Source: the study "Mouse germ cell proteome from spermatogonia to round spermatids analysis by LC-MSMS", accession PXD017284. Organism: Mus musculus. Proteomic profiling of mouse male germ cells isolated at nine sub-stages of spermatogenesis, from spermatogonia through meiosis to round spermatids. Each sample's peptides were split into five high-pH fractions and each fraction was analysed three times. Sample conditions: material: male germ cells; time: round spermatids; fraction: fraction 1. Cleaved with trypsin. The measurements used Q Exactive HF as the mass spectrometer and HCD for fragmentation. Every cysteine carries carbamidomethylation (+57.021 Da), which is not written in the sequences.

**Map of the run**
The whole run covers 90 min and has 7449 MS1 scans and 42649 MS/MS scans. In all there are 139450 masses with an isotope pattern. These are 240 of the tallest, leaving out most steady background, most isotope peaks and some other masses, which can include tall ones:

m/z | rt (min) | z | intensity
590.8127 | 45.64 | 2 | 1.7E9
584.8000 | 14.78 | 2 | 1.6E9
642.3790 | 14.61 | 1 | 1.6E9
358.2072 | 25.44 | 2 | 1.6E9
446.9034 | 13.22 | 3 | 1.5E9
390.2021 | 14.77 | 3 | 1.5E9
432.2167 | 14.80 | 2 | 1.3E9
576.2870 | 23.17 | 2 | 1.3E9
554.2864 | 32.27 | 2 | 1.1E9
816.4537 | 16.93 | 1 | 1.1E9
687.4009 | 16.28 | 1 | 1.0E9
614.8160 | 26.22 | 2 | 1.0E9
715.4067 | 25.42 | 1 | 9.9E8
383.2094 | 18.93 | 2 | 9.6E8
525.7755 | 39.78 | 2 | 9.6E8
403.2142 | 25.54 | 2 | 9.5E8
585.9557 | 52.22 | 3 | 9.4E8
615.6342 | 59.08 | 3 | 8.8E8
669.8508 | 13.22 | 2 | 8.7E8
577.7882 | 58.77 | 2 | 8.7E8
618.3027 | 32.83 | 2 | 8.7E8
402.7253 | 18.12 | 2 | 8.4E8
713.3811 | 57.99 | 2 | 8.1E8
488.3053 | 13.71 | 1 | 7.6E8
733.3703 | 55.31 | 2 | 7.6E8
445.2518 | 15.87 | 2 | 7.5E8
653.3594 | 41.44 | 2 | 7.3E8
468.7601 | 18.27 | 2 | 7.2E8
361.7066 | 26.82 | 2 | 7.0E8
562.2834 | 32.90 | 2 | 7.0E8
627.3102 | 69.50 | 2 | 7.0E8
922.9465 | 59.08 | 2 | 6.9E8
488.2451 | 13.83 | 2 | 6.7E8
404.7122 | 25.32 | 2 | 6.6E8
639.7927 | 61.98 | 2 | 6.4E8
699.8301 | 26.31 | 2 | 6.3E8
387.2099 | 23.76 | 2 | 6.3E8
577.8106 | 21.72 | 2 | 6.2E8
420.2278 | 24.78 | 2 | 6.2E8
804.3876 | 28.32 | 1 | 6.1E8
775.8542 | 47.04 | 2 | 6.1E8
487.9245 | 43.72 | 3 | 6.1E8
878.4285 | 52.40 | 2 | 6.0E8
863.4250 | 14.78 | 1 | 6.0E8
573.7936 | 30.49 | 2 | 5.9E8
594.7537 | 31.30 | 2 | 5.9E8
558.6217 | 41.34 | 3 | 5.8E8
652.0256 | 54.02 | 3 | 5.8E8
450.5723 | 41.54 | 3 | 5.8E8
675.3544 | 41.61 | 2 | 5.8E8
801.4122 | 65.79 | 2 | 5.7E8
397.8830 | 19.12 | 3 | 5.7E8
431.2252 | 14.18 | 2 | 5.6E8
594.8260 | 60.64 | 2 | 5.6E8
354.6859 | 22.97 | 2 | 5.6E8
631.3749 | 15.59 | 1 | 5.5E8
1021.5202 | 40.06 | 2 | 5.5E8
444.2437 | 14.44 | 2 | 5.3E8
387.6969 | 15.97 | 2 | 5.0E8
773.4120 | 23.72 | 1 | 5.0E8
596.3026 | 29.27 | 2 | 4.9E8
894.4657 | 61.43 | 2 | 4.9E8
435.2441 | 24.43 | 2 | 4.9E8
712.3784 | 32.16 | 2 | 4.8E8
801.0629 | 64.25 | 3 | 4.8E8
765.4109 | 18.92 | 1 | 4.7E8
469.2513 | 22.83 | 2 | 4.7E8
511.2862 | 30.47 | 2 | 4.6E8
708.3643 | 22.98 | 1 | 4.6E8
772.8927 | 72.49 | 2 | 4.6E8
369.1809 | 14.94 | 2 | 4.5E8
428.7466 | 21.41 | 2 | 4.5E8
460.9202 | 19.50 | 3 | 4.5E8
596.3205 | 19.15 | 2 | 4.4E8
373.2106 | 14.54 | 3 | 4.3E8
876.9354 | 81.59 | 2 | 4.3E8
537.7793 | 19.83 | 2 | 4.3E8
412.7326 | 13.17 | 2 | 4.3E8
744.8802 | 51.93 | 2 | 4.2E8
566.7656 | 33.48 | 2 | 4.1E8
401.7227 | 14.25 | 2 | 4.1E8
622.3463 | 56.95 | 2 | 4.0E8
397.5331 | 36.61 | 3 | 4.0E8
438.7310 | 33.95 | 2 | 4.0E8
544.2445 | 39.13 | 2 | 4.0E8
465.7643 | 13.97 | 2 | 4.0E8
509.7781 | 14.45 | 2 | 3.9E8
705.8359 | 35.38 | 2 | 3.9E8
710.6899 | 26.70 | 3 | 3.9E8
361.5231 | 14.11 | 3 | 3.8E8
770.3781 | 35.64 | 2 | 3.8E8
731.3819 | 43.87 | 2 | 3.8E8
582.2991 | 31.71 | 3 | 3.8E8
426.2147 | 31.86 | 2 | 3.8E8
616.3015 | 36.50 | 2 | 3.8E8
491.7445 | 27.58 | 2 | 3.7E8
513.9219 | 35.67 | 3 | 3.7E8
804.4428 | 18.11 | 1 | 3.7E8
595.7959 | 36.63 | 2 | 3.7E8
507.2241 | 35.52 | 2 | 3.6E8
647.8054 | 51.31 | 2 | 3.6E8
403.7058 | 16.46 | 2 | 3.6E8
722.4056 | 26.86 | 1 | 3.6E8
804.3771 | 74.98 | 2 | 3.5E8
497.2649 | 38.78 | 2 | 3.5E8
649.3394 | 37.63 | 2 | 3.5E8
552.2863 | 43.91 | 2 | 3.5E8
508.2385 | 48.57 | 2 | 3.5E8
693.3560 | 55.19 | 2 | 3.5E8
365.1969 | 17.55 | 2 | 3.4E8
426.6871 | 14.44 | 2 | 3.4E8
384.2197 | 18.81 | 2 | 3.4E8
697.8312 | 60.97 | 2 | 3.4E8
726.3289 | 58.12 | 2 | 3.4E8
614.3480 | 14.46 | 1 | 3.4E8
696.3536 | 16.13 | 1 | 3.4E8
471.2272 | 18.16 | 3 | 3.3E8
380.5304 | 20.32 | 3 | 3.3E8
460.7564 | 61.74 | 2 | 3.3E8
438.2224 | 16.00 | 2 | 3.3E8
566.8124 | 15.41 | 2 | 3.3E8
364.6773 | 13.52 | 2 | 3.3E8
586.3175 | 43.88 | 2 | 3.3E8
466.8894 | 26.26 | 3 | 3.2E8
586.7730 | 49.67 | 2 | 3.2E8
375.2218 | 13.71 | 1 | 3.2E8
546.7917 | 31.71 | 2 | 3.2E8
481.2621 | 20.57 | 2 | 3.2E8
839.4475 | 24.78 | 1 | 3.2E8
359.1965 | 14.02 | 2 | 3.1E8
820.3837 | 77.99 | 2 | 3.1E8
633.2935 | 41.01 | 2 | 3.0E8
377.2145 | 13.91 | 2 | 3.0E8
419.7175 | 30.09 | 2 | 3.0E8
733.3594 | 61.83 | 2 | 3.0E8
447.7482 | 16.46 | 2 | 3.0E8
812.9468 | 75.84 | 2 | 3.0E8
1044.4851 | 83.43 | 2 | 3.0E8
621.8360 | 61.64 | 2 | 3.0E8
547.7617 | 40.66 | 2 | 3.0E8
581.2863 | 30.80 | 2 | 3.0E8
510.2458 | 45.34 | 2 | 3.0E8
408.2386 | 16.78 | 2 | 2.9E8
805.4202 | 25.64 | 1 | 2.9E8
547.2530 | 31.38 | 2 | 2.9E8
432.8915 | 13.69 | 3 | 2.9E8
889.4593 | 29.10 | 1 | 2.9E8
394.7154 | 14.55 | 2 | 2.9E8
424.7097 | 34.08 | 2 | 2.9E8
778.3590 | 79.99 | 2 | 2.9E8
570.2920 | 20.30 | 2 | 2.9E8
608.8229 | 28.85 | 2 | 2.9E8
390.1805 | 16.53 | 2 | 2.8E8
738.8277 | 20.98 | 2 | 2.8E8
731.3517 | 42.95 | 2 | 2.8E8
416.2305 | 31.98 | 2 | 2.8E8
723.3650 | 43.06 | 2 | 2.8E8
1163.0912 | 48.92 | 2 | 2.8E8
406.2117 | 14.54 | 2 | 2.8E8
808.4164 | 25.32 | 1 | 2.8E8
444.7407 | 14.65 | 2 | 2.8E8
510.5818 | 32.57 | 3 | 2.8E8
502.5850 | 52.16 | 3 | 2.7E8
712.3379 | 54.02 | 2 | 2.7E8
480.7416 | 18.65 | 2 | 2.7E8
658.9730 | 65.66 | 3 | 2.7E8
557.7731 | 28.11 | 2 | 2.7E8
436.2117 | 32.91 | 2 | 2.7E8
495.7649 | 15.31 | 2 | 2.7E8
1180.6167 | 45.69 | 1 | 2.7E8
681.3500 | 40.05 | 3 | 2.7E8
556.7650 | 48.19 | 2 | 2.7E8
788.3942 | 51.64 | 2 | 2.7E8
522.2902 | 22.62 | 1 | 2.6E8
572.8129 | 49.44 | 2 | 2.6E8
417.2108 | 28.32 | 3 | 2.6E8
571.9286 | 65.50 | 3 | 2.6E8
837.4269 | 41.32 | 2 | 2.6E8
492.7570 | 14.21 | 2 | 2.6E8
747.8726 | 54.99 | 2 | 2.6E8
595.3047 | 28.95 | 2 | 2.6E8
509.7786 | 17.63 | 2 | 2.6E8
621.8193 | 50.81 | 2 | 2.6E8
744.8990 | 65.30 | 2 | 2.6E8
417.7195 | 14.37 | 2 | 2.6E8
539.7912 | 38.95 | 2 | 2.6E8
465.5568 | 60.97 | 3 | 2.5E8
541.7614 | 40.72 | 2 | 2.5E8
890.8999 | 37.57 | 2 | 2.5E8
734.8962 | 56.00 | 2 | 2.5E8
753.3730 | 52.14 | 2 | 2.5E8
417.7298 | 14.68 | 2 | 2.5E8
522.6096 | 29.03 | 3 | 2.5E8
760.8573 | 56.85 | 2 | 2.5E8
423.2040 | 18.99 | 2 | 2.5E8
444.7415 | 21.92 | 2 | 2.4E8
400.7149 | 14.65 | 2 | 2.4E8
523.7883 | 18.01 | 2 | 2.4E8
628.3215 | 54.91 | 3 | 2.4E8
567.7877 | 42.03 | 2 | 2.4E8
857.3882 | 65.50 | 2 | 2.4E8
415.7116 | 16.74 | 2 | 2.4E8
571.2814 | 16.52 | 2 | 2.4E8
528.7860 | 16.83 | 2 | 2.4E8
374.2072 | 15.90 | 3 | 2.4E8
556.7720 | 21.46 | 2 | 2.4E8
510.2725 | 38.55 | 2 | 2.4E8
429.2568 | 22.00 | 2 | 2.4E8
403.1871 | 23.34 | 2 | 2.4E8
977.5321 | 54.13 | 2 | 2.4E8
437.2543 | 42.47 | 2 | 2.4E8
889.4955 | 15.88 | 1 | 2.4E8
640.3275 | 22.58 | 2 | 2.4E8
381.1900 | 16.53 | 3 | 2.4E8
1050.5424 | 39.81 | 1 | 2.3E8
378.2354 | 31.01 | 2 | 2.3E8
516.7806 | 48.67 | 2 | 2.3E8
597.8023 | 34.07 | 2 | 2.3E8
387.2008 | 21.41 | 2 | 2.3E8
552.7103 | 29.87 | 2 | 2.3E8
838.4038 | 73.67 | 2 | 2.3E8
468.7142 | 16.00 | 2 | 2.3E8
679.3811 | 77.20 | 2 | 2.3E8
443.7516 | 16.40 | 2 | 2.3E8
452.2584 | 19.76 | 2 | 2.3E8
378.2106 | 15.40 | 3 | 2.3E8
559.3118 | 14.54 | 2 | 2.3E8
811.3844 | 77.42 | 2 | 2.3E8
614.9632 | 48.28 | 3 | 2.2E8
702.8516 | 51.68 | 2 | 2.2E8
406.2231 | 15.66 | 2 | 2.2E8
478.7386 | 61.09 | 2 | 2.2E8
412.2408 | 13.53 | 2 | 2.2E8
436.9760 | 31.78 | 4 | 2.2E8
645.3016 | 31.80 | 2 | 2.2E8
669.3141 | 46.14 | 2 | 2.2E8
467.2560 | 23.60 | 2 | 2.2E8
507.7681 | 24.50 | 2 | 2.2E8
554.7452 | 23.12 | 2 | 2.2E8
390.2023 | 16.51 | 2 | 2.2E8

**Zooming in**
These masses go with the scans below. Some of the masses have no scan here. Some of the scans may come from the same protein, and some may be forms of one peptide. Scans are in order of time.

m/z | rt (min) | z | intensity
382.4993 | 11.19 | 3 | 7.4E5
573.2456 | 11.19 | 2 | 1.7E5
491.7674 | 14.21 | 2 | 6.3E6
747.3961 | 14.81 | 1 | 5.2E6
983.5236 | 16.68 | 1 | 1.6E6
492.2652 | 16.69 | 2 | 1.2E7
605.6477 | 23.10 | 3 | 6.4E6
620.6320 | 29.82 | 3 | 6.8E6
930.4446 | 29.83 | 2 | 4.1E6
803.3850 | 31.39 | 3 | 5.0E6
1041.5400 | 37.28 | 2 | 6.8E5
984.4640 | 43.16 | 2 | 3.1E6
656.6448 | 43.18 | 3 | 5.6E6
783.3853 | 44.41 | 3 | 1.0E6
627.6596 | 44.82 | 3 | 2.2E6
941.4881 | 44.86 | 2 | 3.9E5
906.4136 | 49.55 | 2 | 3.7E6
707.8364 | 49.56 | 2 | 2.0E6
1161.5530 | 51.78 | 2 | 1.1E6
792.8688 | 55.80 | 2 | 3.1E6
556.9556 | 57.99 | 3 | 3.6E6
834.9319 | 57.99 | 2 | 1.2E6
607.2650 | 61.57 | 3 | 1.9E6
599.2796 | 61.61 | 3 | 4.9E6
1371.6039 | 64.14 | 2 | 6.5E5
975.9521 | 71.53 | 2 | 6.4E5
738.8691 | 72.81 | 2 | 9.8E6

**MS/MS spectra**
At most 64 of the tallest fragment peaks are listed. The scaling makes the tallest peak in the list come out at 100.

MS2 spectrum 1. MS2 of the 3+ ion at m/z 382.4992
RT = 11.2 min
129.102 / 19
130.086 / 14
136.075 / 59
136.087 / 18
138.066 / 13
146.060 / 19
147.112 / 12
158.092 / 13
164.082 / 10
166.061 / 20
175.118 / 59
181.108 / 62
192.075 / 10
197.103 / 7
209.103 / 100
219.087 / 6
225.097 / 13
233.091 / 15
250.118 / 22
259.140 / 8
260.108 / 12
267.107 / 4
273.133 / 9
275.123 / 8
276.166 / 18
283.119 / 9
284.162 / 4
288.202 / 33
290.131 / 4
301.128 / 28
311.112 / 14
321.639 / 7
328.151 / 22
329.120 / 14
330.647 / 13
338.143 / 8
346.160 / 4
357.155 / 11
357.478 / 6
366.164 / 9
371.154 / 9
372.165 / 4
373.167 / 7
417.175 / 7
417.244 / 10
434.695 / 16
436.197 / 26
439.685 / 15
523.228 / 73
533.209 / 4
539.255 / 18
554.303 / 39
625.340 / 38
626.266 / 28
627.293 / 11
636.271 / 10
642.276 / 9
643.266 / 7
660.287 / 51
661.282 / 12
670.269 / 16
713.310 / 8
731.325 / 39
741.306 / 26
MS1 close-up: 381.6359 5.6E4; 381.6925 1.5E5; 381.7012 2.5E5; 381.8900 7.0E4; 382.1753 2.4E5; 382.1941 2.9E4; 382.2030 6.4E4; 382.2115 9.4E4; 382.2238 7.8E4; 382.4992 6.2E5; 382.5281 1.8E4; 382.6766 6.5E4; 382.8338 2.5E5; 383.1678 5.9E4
Ion assignments: 175.118 y1 +R, 276.166 y2 +T, 436.197 y3 +C, 523.228 y4 +S, 660.287 y5 +H, 330.647 y5++, 731.325 y6 +A, 366.164 y6++, 434.695 y7++ +H, 290.131 y7+++, 158.092 y1-NH3, 259.140 y2-NH3, 642.276 y5-H2O, 643.266 y5-NH3, 321.639 y5-H2O++, 713.310 y6-H2O, 250.118 a2, 346.160 int(HAH), 372.165 int(YHA), 136.075 Y immonium
Putative peptide: NYHAHSCTR
Probability correct: 99%
Protein: Pyridoxal phosphate phosphatase PHOSPHO2 (Phospho2, Q9D9M5)

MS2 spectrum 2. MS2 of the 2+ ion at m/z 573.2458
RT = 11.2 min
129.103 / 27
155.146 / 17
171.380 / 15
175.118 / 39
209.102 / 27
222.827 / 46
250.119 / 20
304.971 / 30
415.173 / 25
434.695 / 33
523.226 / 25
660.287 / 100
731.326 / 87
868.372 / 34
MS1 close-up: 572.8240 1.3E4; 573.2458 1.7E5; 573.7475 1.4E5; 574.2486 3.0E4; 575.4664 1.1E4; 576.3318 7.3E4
The same neutral mass as scan 1, in a different charge state and at about the same time. Recurring here: scan 1's y1, y4, y5, y6 and y7++.
Ion assignments: 175.118 y1 +R, 523.226 y4 +SCT, 660.287 y5 +H, 731.326 y6 +A, 868.372 y7 +H, 434.695 y7++, 415.173 b3 +NYH, 250.119 a2, 209.102 int(HA)
Putative peptide: NYHAHSCTR
Probability correct: 99%
Protein: Pyridoxal phosphate phosphatase PHOSPHO2 (Phospho2, Q9D9M5)

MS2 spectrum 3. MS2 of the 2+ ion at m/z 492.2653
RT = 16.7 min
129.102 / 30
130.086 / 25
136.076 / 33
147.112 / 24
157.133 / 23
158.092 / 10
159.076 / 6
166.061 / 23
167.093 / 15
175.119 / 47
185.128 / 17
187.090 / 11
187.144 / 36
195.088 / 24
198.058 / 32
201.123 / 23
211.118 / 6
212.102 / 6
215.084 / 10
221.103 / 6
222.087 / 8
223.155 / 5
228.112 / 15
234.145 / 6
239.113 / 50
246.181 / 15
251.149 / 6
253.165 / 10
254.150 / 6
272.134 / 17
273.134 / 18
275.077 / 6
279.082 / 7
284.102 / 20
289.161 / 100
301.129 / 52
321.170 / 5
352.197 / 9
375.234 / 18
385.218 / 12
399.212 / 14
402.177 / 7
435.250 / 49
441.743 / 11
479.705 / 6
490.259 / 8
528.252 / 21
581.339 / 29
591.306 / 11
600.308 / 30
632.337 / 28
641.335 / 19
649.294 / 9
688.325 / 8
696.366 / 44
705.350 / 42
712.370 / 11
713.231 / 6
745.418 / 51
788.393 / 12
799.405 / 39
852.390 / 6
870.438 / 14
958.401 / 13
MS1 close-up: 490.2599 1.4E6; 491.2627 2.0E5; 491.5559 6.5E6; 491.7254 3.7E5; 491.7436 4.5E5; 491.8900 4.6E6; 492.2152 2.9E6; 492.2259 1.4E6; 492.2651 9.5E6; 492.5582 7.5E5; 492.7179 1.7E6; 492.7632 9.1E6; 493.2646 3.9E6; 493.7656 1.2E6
Ion assignments: 175.119 y1 +R, 399.212 y3 +SH, 528.252 y4 +E, 641.335 y5 +L, 321.170 y5++, 712.370 y6 +A, 799.405 y7 +S, 870.438 y8 +A, 185.128 b2 +LA, 158.092 y1-NH3, 254.150 b3-H2O, 157.133 a2
Putative peptide: LASALESHR
Probability correct: 99%
Protein: Peroxisomal membrane protein 11C (Pex11g, Q6P6M5)
Probable second peptide in the scan: MM(+15.99)NTDLSR, 2+, precursor 492.22. Ions: 279.082 b2, 375.234 y3, 490.259 y4, 591.306 y5, 705.350 y6, 852.390 y7

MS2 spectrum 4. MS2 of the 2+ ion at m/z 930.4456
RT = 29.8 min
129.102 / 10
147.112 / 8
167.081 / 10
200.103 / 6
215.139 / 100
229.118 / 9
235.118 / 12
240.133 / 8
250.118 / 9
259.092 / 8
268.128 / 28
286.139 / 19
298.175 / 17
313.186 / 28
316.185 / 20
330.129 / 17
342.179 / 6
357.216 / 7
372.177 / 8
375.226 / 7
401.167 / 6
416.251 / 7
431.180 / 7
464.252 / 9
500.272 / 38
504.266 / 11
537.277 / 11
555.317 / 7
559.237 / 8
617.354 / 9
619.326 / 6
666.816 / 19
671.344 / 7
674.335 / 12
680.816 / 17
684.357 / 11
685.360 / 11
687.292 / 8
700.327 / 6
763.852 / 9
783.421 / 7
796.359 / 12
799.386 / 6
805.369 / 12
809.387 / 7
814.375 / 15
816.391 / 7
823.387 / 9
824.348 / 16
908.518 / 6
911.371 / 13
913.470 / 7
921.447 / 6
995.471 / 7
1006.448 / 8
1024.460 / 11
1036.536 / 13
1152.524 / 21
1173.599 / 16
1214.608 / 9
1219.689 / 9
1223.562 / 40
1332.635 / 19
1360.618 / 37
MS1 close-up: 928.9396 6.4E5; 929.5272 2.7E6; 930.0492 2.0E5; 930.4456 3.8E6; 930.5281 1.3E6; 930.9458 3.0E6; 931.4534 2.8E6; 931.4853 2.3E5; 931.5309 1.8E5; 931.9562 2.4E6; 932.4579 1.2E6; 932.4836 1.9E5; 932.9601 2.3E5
Ion assignments: 215.139 y2 +PV, 316.185 y3 +T, 500.272 y5 +PS, 1036.536 y10, 1173.599 y11 +H, 816.391 y15++, 229.118 b2 +LD, 431.180 b4 +SD, 559.237 b5 +Q, 687.292 b6 +Q, 824.348 b7 +H, 911.371 b8 +S, 1024.460 b9 +L, 1152.524 b10 +Q, 1223.562 b11 +A, 1360.618 b12 +H, 680.816 b12++, 823.387 b15++ +PST, 298.175 y3-H2O, 619.326 y6-H2O, 1006.448 b9-H2O, 763.852 b14-H2O++, 814.375 b15-H2O++, 796.359 a7, 921.447 parent-H2O++, 200.103 int(QA), 235.118 int(HP), 268.128 int(PST-H2O), 286.139 int(PST), 313.186 int(LQA)
Putative peptide: LDSDQQHSLQAHPSTPV
Probability correct: 99%
Protein: Lysine-specific demethylase 9 (Rsbn1, Q80T69)

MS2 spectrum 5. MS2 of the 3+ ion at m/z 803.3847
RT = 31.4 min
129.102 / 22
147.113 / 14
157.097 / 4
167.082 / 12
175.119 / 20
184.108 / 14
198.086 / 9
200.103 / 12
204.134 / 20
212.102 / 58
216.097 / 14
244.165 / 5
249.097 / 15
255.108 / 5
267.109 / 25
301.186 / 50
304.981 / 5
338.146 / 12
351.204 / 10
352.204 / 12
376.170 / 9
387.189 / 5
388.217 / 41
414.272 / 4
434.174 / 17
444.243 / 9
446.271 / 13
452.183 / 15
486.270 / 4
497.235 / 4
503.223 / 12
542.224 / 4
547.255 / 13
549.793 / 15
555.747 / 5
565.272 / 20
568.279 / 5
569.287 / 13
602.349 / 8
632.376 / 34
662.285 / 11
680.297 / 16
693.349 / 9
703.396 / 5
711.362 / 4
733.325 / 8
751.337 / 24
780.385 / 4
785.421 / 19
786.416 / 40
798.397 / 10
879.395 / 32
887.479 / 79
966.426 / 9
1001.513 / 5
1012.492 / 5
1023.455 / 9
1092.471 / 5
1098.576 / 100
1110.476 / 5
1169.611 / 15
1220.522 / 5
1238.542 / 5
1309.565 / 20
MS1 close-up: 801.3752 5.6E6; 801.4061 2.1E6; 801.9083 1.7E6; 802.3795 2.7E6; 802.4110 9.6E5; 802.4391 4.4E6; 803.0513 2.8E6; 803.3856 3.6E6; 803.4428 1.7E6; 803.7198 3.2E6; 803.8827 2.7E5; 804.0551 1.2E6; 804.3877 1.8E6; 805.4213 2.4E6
Ion assignments: -
Putative peptide: no reliable match

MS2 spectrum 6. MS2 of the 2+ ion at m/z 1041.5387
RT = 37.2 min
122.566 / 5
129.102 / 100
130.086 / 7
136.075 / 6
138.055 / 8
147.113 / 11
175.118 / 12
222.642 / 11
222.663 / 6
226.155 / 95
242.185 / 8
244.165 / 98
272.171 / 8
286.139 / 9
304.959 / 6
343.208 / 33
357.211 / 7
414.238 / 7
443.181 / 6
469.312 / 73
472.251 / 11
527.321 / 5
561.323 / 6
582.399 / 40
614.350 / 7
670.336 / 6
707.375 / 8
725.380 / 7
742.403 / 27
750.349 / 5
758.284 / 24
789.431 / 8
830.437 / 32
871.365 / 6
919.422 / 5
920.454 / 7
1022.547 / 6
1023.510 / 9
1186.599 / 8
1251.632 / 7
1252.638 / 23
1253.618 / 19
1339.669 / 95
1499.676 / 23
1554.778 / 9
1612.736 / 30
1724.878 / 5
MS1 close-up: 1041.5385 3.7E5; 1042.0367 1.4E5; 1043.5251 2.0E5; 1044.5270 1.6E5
Ion assignments: 147.113 y1 +K, 244.165 y2 +P, 469.312 y4 +PK, 582.399 y5 +I, 1339.669 y12, 670.336 y12++, 1554.778 y14 +SQ, 1724.878 y16 +GL, 920.454 y17++ +N(+0.98), 242.185 b2 +LK, 357.211 b3 +N(+0.98), 414.238 b4 +G, 527.321 b5 +L, 614.350 b6 +S, 742.403 b7 +Q, 1499.676 b14, 750.349 b14++, 129.102 y1-H2O, 130.086 y1-NH3, 226.155 y2-H2O, 725.380 b7-NH3, 286.139 int(N(+0.98)GL)
Putative peptide: LKN(+0.98)GLSQPSEEEADIPKPK at M+1
Probability correct: 90%
Protein: Nucleolar RNA helicase 2 (Ddx21, Q9JIK5)

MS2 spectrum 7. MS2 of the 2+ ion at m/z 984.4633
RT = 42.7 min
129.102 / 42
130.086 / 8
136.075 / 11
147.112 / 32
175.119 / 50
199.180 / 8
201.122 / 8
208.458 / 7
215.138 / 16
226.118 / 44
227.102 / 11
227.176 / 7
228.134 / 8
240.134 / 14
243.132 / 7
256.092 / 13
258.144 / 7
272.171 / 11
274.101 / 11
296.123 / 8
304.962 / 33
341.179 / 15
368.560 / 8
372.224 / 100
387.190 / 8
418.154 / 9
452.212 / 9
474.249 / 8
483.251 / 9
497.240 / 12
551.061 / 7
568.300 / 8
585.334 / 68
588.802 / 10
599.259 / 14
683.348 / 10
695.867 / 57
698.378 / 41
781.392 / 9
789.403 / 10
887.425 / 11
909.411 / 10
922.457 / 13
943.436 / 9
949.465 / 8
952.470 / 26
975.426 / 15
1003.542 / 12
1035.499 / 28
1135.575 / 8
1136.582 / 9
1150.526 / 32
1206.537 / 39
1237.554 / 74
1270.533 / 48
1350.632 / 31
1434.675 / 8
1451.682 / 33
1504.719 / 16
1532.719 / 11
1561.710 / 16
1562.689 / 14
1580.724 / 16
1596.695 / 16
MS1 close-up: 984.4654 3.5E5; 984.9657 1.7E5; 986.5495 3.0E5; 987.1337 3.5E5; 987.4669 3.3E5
Ion assignments: 147.112 y1 +K, 372.224 y3 +PQ, 698.378 y6 +PTQ, 497.240 b4, 909.411 b7 +PWE, 1270.533 b10 +M(+15.99)VD, 1596.695 b13 +PTQ, 129.102 y1-H2O, 130.086 y1-NH3, 258.144 y2-NH3, 483.251 y4-NH3, 1206.537 b10-CH4SO
Putative peptide: RNPEPWEM(+15.99)VDPTQPQK
Probability correct: 90%
Protein: Normal mucosa of esophagus-specific gene 1 protein (Nmes1, Q810Q5)

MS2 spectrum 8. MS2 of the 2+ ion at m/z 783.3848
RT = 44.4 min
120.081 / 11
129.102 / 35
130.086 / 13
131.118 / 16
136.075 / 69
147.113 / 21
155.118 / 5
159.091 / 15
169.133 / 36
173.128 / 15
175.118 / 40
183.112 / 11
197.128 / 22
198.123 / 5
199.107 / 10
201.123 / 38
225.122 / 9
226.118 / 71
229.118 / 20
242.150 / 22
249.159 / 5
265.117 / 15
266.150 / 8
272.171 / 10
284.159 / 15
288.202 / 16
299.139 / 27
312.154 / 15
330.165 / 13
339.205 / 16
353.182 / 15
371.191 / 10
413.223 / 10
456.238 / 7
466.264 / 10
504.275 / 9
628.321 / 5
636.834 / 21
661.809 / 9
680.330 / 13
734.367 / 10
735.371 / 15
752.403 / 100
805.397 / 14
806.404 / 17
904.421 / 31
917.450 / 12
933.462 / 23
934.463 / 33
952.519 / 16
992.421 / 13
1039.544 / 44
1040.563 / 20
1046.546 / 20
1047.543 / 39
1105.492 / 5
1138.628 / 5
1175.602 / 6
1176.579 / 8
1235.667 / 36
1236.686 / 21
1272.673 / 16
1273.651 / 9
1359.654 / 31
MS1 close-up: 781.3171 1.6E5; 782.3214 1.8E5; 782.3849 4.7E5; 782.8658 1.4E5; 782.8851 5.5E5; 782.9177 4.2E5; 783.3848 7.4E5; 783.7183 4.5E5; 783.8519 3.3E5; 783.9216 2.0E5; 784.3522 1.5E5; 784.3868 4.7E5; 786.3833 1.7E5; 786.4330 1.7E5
Ion assignments: -
Putative peptide: unknown
A peptide near this m/z would explain some peaks: EVTPVSSIPIETHR, 2+, precursor 782.92. Ions: 175.118 y1, 229.118 b2, 330.165 b3, 413.223 y3, 752.403 y6, 952.519 y8, 1138.628 y10, 1235.667 y11

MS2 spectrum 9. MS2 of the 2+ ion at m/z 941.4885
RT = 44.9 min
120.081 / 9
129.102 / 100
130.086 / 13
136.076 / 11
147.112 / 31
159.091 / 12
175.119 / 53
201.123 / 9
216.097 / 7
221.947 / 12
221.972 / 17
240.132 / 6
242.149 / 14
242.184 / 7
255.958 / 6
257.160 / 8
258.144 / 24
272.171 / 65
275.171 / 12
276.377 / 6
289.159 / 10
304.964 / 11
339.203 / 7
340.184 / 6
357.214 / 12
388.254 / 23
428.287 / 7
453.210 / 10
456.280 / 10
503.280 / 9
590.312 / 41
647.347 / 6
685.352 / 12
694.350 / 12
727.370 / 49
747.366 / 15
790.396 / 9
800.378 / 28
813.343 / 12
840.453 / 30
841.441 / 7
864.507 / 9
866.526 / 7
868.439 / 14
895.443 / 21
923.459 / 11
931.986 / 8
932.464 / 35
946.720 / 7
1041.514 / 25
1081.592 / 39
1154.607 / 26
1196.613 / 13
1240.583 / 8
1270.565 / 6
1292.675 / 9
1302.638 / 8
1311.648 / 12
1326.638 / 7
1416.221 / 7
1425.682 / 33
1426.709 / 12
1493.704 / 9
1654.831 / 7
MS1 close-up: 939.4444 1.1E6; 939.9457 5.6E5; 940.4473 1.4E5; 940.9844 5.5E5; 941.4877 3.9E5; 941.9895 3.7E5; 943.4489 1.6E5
Ion assignments: 147.112 y1 +K, 275.171 y2 +Q, 388.254 y3 +L, 503.280 y4 +D, 590.312 y5 +S, 727.370 y6 +H, 840.453 y7 +L, 1081.592 y10 +GAI, 1196.613 y11 +D, 1311.648 y12 +D, 1425.682 y13 +N, 242.184 b2 +KL, 357.214 b3 +D, 456.280 b4 +V, 685.352 b6 +ND, 800.378 b7 +D, 1041.514 b10 +GAI, 1154.607 b11 +L, 1493.704 b14 +HSD, 747.366 b14++, 129.102 y1-H2O, 130.086 y1-NH3, 257.160 y2-H2O, 258.144 y2-NH3, 339.203 b3-H2O, 340.184 b3-NH3, 428.287 a4, 931.986 parent-H2O++, 932.464 parent-NH3++, 242.149 int(LQ), 453.210 int(LHSD)
Putative peptide: KLDVNDDGAILHSDLQK at M+1
Probability correct: 99%
Protein: EF-hand calcium-binding domain-containing protein 7 (Efcab7, Q3UP62)

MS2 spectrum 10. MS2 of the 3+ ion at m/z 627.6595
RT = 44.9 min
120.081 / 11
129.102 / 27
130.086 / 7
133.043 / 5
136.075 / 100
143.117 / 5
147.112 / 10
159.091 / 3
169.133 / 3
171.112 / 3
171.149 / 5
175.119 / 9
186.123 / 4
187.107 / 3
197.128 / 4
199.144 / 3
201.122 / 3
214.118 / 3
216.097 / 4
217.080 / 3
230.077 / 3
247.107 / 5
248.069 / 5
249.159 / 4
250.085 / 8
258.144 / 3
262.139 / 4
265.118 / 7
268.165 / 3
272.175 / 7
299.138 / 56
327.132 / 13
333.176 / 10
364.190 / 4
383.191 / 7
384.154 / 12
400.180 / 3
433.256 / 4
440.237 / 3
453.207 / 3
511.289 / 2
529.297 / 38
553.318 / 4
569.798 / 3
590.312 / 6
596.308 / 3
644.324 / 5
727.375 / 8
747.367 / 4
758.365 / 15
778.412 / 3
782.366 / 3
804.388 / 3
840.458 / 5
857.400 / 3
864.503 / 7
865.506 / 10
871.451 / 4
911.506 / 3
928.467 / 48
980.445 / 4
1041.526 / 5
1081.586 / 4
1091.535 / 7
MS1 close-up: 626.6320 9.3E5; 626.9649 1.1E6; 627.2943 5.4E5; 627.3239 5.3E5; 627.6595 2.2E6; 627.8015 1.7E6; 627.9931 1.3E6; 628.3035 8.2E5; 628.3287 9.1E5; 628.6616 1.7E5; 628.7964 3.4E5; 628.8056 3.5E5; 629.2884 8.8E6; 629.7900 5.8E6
Ion assignments: 147.112 y1 +K, 590.312 y5, 727.375 y6 +H, 364.190 y6++, 840.458 y7 +L, 1081.586 y10 +GAI, 857.400 b8, 1041.526 b10 +AI, 747.367 b14++, 129.102 y1-H2O, 130.086 y1-NH3, 258.144 y2-NH3, 782.366 b7-H2O
Putative peptide: KLDVNDDGAILHSDLQK
Probability correct: 90%
Protein: EF-hand calcium-binding domain-containing protein 7 (Efcab7, Q3UP62)
Probable second peptide in the scan: YYGINDPVADK, 2+, precursor 627.80. Ions: 262.139 y2, 327.132 b2, 333.176 y3, 384.154 b3, 529.297 y5, 644.324 y6, 758.365 y7, 871.451 y8, 928.467 y9, 1091.535 y10

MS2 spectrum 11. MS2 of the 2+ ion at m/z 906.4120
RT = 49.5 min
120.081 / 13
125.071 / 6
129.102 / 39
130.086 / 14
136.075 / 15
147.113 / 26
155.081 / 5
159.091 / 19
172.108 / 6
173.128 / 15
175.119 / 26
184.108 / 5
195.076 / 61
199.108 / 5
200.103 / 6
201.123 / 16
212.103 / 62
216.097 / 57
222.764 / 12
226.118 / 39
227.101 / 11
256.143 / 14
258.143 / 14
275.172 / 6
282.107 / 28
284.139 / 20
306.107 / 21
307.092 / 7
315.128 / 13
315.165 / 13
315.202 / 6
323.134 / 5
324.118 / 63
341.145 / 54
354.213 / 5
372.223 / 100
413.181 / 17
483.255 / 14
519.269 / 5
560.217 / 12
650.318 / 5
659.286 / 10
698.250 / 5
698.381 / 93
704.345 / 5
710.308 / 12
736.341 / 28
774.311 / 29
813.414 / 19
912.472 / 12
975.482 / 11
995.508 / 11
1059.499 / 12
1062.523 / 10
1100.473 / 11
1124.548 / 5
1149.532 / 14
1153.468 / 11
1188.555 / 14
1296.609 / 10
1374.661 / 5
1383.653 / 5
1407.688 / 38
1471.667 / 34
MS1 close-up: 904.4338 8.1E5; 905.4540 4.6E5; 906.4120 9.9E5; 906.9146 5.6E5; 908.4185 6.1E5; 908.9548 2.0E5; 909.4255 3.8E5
Against scan 7, the neutral mass is about 156.10 Da lighter. Recurring here: scan 7's y1, y3 and y6. Shifted by that mass: that scan's b4 to 341.145 (b3 here).
Ion assignments: 147.113 y1 +K, 275.172 y2 +Q, 372.223 y3 +P, 698.381 y6 +PTQ, 813.414 y7 +D, 912.472 y8 +V, 1059.499 y9 +M(+15.99), 1188.555 y10 +E, 1374.661 y11 +W, 1471.667 y12 +P, 736.341 y12++, 212.103 b2 +NP, 341.145 b3 +E, 129.102 y1-H2O, 130.086 y1-NH3, 258.143 y2-NH3, 354.213 y3-H2O, 483.255 y4-NH3, 995.508 y9-CH4SO, 1407.688 y12-CH4SO, 704.345 y12-CH4SO++, 195.076 b2-NH3, 323.134 b3-H2O, 324.118 b3-NH3, 184.108 a2, 199.108 int(PT), 226.118 int(QP), 227.101 int(PE), 256.143 int(PW-CO), 284.139 int(PW), 413.181 int(EPW), 560.217 int(PWEM(+15.99)), 659.286 int(PWEM(+15.99)V), 774.311 int(PWEM(+15.99)VD), 159.091 W immonium
Putative peptide: NPEPWEM(+15.99)VDPTQPQK
Probability correct: 99%
Protein: Normal mucosa of esophagus-specific gene 1 protein (Nmes1, Q810Q5)

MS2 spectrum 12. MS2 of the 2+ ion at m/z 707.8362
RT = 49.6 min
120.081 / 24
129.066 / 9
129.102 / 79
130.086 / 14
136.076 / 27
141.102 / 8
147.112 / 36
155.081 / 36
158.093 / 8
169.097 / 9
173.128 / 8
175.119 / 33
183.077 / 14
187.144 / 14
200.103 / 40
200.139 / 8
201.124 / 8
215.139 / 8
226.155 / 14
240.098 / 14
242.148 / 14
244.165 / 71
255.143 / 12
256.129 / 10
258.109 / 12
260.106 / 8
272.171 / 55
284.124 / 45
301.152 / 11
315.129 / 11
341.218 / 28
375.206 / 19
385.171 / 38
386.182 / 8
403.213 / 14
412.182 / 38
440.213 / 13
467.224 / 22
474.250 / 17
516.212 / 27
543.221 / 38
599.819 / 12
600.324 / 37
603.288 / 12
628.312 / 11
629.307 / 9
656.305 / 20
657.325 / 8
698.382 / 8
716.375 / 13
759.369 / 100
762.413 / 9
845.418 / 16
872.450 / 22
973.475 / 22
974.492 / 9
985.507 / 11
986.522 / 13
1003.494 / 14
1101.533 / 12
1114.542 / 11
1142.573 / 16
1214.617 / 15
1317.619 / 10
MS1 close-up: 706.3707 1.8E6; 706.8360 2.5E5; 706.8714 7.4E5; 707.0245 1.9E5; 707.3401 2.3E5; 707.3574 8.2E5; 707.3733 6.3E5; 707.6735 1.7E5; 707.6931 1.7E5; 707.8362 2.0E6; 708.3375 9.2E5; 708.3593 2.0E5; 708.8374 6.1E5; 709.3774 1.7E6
Ion assignments: 147.112 y1 +K, 244.165 y2 +P, 375.206 y3 +M, 759.369 y7, 872.450 y8 +I, 1003.494 y9 +M, 1317.619 y12 +GEQ, 155.081 b2 +PG, 284.124 b3 +E, 412.182 b4 +Q, 543.221 b5 +M, 656.305 b6 +I, 129.102 y1-H2O, 130.086 y1-NH3, 226.155 y2-H2O, 256.129 a3, 628.312 a6, 315.129 int(GEQ), 385.171 int(PTAD), 516.212 int(PTADM)
Putative peptide: PGEQMIPTADMPK
Probability correct: 99%
Protein: Lysine-specific demethylase 9 (Rsbn1, Q80T69)

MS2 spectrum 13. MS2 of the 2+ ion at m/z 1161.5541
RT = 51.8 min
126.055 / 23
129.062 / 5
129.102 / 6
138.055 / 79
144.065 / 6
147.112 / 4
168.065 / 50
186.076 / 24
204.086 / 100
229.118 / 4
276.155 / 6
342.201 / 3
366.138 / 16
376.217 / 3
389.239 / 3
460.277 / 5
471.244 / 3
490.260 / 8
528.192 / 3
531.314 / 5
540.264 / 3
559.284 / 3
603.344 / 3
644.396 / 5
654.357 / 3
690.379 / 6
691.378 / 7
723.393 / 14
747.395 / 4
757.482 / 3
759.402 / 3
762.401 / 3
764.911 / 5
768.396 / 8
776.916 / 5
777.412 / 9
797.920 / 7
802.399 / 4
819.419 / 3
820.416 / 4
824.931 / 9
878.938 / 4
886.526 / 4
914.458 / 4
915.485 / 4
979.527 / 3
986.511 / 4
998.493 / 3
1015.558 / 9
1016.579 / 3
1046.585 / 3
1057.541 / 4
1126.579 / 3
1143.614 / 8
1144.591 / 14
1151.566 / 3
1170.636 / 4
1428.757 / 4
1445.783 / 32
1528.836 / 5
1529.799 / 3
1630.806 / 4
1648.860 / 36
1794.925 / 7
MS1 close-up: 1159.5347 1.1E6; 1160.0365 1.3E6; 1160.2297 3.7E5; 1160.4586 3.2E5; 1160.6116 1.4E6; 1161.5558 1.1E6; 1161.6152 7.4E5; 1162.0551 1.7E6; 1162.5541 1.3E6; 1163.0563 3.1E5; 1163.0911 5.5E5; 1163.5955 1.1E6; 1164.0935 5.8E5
Ion assignments: 147.112 y1 +K, 276.155 y2 +E, 389.239 y3 +L, 460.277 y4 +A, 531.314 y5 +A, 644.396 y6 +L, 757.482 y7 +I, 886.526 y8 +E, 1015.558 y9 +E, 802.399 b7, 915.485 b8 +L, 986.511 b9 +A, 1057.541 b10 +A, 1170.636 b11 +L, 129.102 y1-H2O, 138.055 HexNAc fragment oxonium, 144.065 HexNAc fragment oxonium, 168.065 HexNAc-2H2O oxonium, 186.076 HexNAc-H2O oxonium, 204.086 HexNAc oxonium, 366.138 HexHexNAc oxonium, 528.192 Hex2HexNAc oxonium, 723.393 Y0++, 824.931 Y1++, 1445.783 Y0, 1648.860 Y1, 1794.925 Y1+Fuc
Putative peptide: N(+876.32)STKEEILAALEK
Probability correct: 90%
Protein: Prosaposin (Psap, Q61207)

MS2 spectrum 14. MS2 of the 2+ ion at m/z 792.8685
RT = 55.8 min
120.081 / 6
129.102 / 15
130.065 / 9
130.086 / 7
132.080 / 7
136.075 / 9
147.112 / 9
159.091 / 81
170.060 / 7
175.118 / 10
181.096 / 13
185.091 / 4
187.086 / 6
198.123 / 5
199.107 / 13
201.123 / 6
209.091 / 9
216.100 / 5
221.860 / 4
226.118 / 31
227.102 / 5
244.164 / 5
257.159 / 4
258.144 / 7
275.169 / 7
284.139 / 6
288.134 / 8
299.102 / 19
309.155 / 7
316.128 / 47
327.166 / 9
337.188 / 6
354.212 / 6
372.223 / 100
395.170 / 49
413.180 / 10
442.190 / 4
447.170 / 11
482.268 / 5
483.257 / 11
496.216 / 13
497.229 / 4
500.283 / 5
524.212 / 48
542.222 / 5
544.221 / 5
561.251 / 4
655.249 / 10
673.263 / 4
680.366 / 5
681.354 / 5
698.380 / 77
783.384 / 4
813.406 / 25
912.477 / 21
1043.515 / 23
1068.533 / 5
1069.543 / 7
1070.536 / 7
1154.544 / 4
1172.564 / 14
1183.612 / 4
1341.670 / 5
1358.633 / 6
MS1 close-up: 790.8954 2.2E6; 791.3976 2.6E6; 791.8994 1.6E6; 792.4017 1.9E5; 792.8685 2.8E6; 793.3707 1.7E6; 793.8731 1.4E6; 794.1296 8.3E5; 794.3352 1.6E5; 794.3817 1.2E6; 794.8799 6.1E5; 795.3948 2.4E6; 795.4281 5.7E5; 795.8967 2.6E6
Against scan 11, this peptide measures about 227.09 Da lighter. Shared peaks include that scan's y1, y2, y3, y6, y7 and y8.
Ion assignments: 147.112 y1 +K, 275.169 y2 +Q, 372.223 y3 +P, 500.283 y4 +Q, 698.380 y6 +PT, 813.406 y7 +D, 912.477 y8 +V, 1043.515 y9 +M, 1172.564 y10 +E, 1358.633 y11 +W, 227.102 b2 +EP, 413.180 b3 +W, 542.222 b4 +E, 673.263 b5 +M, 129.102 y1-H2O, 130.086 y1-NH3, 257.159 y2-H2O, 258.144 y2-NH3, 354.212 y3-H2O, 482.268 y4-H2O, 483.257 y4-NH3, 680.366 y6-H2O, 681.354 y6-NH3, 1154.544 y10-H2O, 209.091 b2-H2O, 395.170 b3-H2O, 524.212 b4-H2O, 655.249 b5-H2O, 199.107 a2, 198.123 int(QP-CO), 226.118 int(QP), 284.139 int(PW), 288.134 int(WE-CO), 309.155 int(PTQ-H2O), 316.128 int(WE), 327.166 int(PTQ), 442.190 int(DPTQ), 447.170 int(WEM), 544.221 int(PWEM), 159.091 W immonium
Putative peptide: EPWEMVDPTQPQK
Probability correct: 99%
Protein: Normal mucosa of esophagus-specific gene 1 protein (Nmes1, Q810Q5)

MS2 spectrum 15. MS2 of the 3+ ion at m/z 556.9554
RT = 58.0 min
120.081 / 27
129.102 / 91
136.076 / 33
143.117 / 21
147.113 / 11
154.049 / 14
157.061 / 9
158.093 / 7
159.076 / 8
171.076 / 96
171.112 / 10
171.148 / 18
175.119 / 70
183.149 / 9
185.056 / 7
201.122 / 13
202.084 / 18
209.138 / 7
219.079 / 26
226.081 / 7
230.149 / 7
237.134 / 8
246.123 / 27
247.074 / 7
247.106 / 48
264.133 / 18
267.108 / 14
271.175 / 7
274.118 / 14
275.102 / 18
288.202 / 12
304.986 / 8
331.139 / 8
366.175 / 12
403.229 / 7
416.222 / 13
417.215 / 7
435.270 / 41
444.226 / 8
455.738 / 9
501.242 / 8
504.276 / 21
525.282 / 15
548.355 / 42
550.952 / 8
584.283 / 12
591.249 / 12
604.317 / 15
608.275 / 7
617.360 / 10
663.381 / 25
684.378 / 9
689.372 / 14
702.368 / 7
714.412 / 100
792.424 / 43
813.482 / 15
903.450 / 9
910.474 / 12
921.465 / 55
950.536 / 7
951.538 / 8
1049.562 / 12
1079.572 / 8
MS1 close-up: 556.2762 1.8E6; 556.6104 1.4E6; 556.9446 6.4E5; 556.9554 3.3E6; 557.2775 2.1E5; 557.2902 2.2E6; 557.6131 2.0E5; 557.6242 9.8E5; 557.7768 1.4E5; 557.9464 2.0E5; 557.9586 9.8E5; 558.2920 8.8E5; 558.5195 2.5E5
Ion assignments: 175.119 y1 +R, 288.202 y2 +I, 435.270 y3 +F, 548.355 y4 +I, 663.381 y5 +D, 792.424 y6 +E, 921.465 y7 +E, 1049.562 y8 +K, 525.282 y8++, 604.317 y10++ +GT, 689.372 y12++ +GL, 158.093 y1-NH3, 271.175 y2-NH3, 903.450 y7-H2O, 274.118 b2-H2O, 275.102 b2-NH3, 331.139 b3-H2O, 444.226 b4-H2O, 501.242 b5-H2O, 264.133 a2, 550.952 parent-H2O+++, 143.117 int(GL-CO), 159.076 int(GT), 171.112 int(GL), 230.149 int(TK), 120.081 F immonium, 136.076 Y immonium
Putative peptide: QYGLGTKEEDIFIR
Probability correct: 99%
Protein: Peroxisomal membrane protein 11C (Pex11g, Q6P6M5)

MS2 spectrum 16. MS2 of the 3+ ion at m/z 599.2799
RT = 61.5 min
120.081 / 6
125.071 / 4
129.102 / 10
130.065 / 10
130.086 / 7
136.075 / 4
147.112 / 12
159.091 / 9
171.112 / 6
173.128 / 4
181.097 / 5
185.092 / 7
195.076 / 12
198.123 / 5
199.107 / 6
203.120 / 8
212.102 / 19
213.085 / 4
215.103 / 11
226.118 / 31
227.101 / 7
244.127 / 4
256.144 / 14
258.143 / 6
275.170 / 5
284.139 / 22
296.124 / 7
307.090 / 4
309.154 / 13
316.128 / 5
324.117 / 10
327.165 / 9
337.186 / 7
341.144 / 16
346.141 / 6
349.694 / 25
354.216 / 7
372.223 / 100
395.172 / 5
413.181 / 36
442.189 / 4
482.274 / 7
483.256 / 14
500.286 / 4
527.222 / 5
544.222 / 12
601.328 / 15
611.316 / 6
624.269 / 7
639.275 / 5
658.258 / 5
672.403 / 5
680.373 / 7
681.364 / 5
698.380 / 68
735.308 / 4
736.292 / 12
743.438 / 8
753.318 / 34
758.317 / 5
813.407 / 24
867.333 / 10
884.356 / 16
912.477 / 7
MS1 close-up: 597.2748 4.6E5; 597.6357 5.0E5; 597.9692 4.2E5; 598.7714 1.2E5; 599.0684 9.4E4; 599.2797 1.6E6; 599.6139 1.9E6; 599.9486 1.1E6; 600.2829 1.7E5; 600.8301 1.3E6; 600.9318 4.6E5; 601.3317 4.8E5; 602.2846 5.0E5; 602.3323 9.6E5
Compared with scan 11, the neutral mass is about 15.99 Da lighter. Shared peaks include that scan's b2, b3, y1, y2, y3, y6, y7 and y8.
Ion assignments: 147.112 y1 +K, 275.170 y2 +Q, 372.223 y3 +P, 500.286 y4 +Q, 601.328 y5 +T, 698.380 y6 +P, 349.694 y6++, 813.407 y7 +D, 912.477 y8 +V, 212.102 b2 +NP, 341.144 b3 +E, 753.318 b6 +PWE, 884.356 b7 +M, 129.102 y1-H2O, 130.086 y1-NH3, 258.143 y2-NH3, 482.274 y4-H2O, 483.256 y4-NH3, 680.373 y6-H2O, 195.076 b2-NH3, 324.117 b3-NH3, 735.308 b6-H2O, 736.292 b6-NH3, 867.333 b7-NH3, 171.112 int(PT-CO), 181.097 int(PT-H2O), 185.092 int(DP-CO), 198.123 int(QP-CO), 199.107 int(PT), 213.085 int(DP), 215.103 int(VD), 226.118 int(QP), 227.101 int(PE), 256.144 int(PW-CO), 284.139 int(PW), 309.154 int(PTQ-H2O), 316.128 int(WE), 327.165 int(PTQ), 346.141 int(MVD), 395.172 int(EPW-H2O), 413.181 int(EPW), 442.189 int(DPTQ), 544.222 int(PWEM), 639.275 int(PEPWE), 758.317 int(PWEMVD), 159.091 W immonium
Putative peptide: NPEPWEMVDPTQPQK
Probability correct: 99%
Protein: Normal mucosa of esophagus-specific gene 1 protein (Nmes1, Q810Q5)

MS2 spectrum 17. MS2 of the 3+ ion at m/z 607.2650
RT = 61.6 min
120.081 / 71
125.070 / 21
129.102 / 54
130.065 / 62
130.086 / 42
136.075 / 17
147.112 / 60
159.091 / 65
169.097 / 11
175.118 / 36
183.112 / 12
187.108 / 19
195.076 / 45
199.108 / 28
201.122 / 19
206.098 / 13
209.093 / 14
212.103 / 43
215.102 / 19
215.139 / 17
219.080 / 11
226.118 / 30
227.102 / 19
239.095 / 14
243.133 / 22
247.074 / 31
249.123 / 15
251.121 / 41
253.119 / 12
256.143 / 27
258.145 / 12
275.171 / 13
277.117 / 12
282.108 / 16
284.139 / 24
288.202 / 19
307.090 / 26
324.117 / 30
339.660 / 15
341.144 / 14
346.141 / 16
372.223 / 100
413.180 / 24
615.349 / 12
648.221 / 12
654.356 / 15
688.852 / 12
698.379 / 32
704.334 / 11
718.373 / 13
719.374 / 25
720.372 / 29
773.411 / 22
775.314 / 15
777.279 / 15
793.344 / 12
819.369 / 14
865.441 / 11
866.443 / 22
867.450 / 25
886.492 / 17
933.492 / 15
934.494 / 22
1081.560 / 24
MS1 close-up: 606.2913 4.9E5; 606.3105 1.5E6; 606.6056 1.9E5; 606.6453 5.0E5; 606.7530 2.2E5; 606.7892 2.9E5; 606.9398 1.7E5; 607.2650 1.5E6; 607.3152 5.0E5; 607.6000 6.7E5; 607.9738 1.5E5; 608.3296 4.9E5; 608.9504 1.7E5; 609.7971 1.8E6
Against scan 16, the neutral mass is about 23.96 Da heavier. The peaks in common include scan 16's b2, b3, y1, y2, y3 and y6. Moved by the same mass: scan 16's b6 to 777.279.
Ion assignments: 147.112 y1 +K, 275.171 y2 +Q, 372.223 y3 +P, 698.379 y6 +PTQ, 212.103 b2 +NP, 341.144 b3 +E, 777.279 b6 +PWE(+23.96), 129.102 y1-H2O, 130.086 y1-NH3, 258.145 y2-NH3, 195.076 b2-NH3, 324.117 b3-NH3, 346.141 int(MVD), 413.180 int(EPW), 159.091 W immonium
Putative peptide: NPEPWEMVDPTQPQK plus an aluminium ion in place of three protons (+23.958 Da), site not determined
Probability correct: 90%
Protein: Normal mucosa of esophagus-specific gene 1 protein (Nmes1, Q810Q5)

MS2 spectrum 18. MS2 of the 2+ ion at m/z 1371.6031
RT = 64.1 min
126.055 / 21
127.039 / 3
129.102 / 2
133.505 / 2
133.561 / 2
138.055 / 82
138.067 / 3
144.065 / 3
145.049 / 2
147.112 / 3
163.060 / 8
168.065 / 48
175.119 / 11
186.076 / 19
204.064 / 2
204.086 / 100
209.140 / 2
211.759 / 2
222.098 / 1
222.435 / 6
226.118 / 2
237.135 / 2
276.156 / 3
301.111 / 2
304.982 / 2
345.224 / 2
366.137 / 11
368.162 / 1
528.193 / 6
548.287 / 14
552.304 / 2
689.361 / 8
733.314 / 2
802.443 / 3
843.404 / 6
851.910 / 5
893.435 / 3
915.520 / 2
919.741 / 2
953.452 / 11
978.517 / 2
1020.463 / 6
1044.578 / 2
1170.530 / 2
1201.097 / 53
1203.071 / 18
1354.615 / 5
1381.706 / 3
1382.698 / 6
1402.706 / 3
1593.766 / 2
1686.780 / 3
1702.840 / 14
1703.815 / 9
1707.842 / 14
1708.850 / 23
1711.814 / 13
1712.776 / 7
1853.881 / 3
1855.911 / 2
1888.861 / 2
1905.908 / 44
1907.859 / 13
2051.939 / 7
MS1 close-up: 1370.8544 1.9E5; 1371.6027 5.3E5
Ion assignments: 147.112 y1 +K, 276.156 y2 +E, 552.304 y4 +YL, 689.361 y5 +H, 802.443 y6 +L, 915.520 y7 +I, 1044.578 y8 +E, 1402.706 y11 +TQE, 301.111 b3 +DNA, 129.102 y1-H2O, 138.055 HexNAc fragment oxonium, 144.065 HexNAc fragment oxonium, 168.065 HexNAc-2H2O oxonium, 186.076 HexNAc-H2O oxonium, 204.086 HexNAc oxonium, 366.137 HexHexNAc oxonium, 528.193 Hex2HexNAc oxonium, 851.910 Y0++, 953.452 Y1++, 1702.840 Y0, 1905.908 Y1, 2051.939 Y1+Fuc
Putative peptide: DN(+1038.38)ATQEEILHYLEK at M+1
Probability correct: 90%
Protein: Prosaposin (Psap, Q61207)

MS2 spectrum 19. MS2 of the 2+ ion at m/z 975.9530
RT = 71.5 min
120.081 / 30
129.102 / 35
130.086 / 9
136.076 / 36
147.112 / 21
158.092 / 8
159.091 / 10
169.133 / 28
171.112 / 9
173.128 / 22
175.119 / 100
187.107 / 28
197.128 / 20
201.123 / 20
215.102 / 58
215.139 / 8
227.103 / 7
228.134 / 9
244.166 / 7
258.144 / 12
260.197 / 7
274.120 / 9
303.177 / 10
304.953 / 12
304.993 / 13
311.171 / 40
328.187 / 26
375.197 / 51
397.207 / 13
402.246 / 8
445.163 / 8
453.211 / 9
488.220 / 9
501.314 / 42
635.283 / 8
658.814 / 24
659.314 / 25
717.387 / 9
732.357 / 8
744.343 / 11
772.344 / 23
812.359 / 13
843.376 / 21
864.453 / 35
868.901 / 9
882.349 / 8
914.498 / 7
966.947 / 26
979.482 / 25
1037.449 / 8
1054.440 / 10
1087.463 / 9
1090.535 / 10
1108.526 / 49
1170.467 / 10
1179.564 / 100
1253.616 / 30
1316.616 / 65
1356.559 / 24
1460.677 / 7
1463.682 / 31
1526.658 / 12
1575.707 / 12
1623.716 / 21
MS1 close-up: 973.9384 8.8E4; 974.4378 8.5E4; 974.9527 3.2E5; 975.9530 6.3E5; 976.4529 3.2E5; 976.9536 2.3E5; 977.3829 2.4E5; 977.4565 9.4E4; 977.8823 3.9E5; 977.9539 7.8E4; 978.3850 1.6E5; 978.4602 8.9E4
Ion assignments: 175.119 y1 +R, 303.177 y2 +Q, 402.246 y3 +V, 501.314 y4 +V, 717.387 y6 +TD, 864.453 y7 +F, 979.482 y8 +D, 1108.526 y9 +E, 1179.564 y10 +A, 1316.616 y11 +H, 658.814 y11++, 1463.682 y12 +F, 732.357 y12++, 1623.716 y13 +C, 812.359 y13++, 868.901 y14++ +I, 215.102 b2 +DV, 328.187 b3 +I, 488.220 b4 +C, 635.283 b5 +F, 772.344 b6 +H, 843.376 b7 +A, 1087.463 b9 +ED, 158.092 y1-NH3, 187.107 a2, 744.343 a6, 966.947 parent-H2O++, 228.134 int(VQ), 274.120 int(IC), 445.163 int(CFH), 120.081 F immonium, 659.314 y11++ isotope
Putative peptide: DVICFHAEDFTDVVQR
Probability correct: 99%
Protein: Lysine-specific demethylase 9 (Rsbn1, Q80T69)

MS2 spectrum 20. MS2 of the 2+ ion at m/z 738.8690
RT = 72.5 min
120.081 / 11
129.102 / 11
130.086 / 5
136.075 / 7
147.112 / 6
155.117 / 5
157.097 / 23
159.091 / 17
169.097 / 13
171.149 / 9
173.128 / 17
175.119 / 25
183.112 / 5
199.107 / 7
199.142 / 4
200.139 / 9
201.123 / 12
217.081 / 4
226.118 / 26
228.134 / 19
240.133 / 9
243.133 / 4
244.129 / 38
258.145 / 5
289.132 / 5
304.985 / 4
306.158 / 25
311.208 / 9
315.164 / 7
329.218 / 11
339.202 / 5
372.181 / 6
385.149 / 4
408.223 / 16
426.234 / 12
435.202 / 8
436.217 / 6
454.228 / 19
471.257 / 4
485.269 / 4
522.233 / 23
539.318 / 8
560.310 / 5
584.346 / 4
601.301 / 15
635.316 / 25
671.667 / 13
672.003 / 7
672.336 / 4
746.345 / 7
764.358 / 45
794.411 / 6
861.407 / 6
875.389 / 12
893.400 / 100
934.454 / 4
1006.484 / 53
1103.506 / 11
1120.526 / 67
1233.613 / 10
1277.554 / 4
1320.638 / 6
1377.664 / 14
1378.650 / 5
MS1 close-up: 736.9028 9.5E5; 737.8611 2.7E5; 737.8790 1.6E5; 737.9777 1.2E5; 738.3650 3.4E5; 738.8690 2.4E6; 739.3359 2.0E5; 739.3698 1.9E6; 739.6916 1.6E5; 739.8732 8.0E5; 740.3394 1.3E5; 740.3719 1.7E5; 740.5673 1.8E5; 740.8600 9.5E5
Ion assignments: 147.112 y1 +K, 893.400 y7, 1006.484 y8 +L, 200.139 b2 +KA, 471.257 b5 +PSS, 584.346 b6 +L, 129.102 y1-H2O, 130.086 y1-NH3, 244.129 y2-H2O, 875.389 y7-H2O, 183.112 b2-NH3, 454.228 b5-NH3
Putative peptide: KAPSSLIDDCKDK
Probability correct: 90%
Protein: TBC1 domain family member 4 (Tbc1d4, Q8BYJ6)

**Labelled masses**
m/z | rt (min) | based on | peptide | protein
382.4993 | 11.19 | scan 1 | NYHAHSCTR | Phospho2
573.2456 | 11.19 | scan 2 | NYHAHSCTR | Phospho2
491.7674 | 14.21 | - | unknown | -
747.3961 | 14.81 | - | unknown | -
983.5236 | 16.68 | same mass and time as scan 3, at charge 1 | LASALESHR | Pex11g
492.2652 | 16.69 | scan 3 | LASALESHR | Pex11g
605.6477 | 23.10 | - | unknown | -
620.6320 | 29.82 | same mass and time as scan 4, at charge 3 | LDSDQQHSLQAHPSTPV | Rsbn1
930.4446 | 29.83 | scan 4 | LDSDQQHSLQAHPSTPV | Rsbn1
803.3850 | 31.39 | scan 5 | unknown | -
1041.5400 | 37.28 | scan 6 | LKN(+0.98)GLSQPSEEEADIPKPK at M+1 | Ddx21
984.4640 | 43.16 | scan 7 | RNPEPWEM(+15.99)VDPTQPQK | Nmes1
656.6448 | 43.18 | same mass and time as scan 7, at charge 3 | RNPEPWEM(+15.99)VDPTQPQK | Nmes1
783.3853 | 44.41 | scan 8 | unknown | -
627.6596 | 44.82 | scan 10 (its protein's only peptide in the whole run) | KLDVNDDGAILHSDLQK | Efcab7 (rests on one peptide)
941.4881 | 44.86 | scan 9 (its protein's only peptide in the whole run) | KLDVNDDGAILHSDLQK at M+1 | Efcab7 (rests on one peptide)
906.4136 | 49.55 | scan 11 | NPEPWEM(+15.99)VDPTQPQK | Nmes1
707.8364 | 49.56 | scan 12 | PGEQMIPTADMPK | Rsbn1
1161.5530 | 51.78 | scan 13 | N(+876.32)STKEEILAALEK | Psap
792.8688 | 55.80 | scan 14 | EPWEMVDPTQPQK | Nmes1
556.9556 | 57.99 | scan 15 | QYGLGTKEEDIFIR | Pex11g
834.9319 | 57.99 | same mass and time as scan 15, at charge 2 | QYGLGTKEEDIFIR | Pex11g
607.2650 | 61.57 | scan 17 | NPEPWEMVDPTQPQK with an aluminium ion in place of three protons (+23.958 Da) (unlocalised) | Nmes1
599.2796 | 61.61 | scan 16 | NPEPWEMVDPTQPQK | Nmes1
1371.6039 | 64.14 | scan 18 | DN(+1038.38)ATQEEILHYLEK at M+1 | Psap
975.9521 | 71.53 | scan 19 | DVICFHAEDFTDVVQR | Rsbn1
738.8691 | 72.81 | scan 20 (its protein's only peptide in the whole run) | KAPSSLIDDCKDK | Tbc1d4 (rests on one peptide)

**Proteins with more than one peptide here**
- Scans 3 and 15: 2 peptides of Peroxisomal membrane protein 11C (Pex11g, Q6P6M5). These scans cover residues 7-15 and 77-90 of its 241 residues.
- Scans 4, 12 and 19: 3 peptides of Lysine-specific demethylase 9 (Rsbn1, Q80T69). These scans cover residues 534-546, 618-633 and 779-795 of its 795 residues.
- Scans 7, 11, 14, 16 and 17: 3 peptides of Normal mucosa of esophagus-specific gene 1 protein (Nmes1, Q810Q5). These scans cover residues 46-61 of its 83 residues.
- Scans 13 and 18: 2 peptides of Prosaposin (Psap, Q61207). These scans cover residues 79-92 and 459-471 of its 557 residues.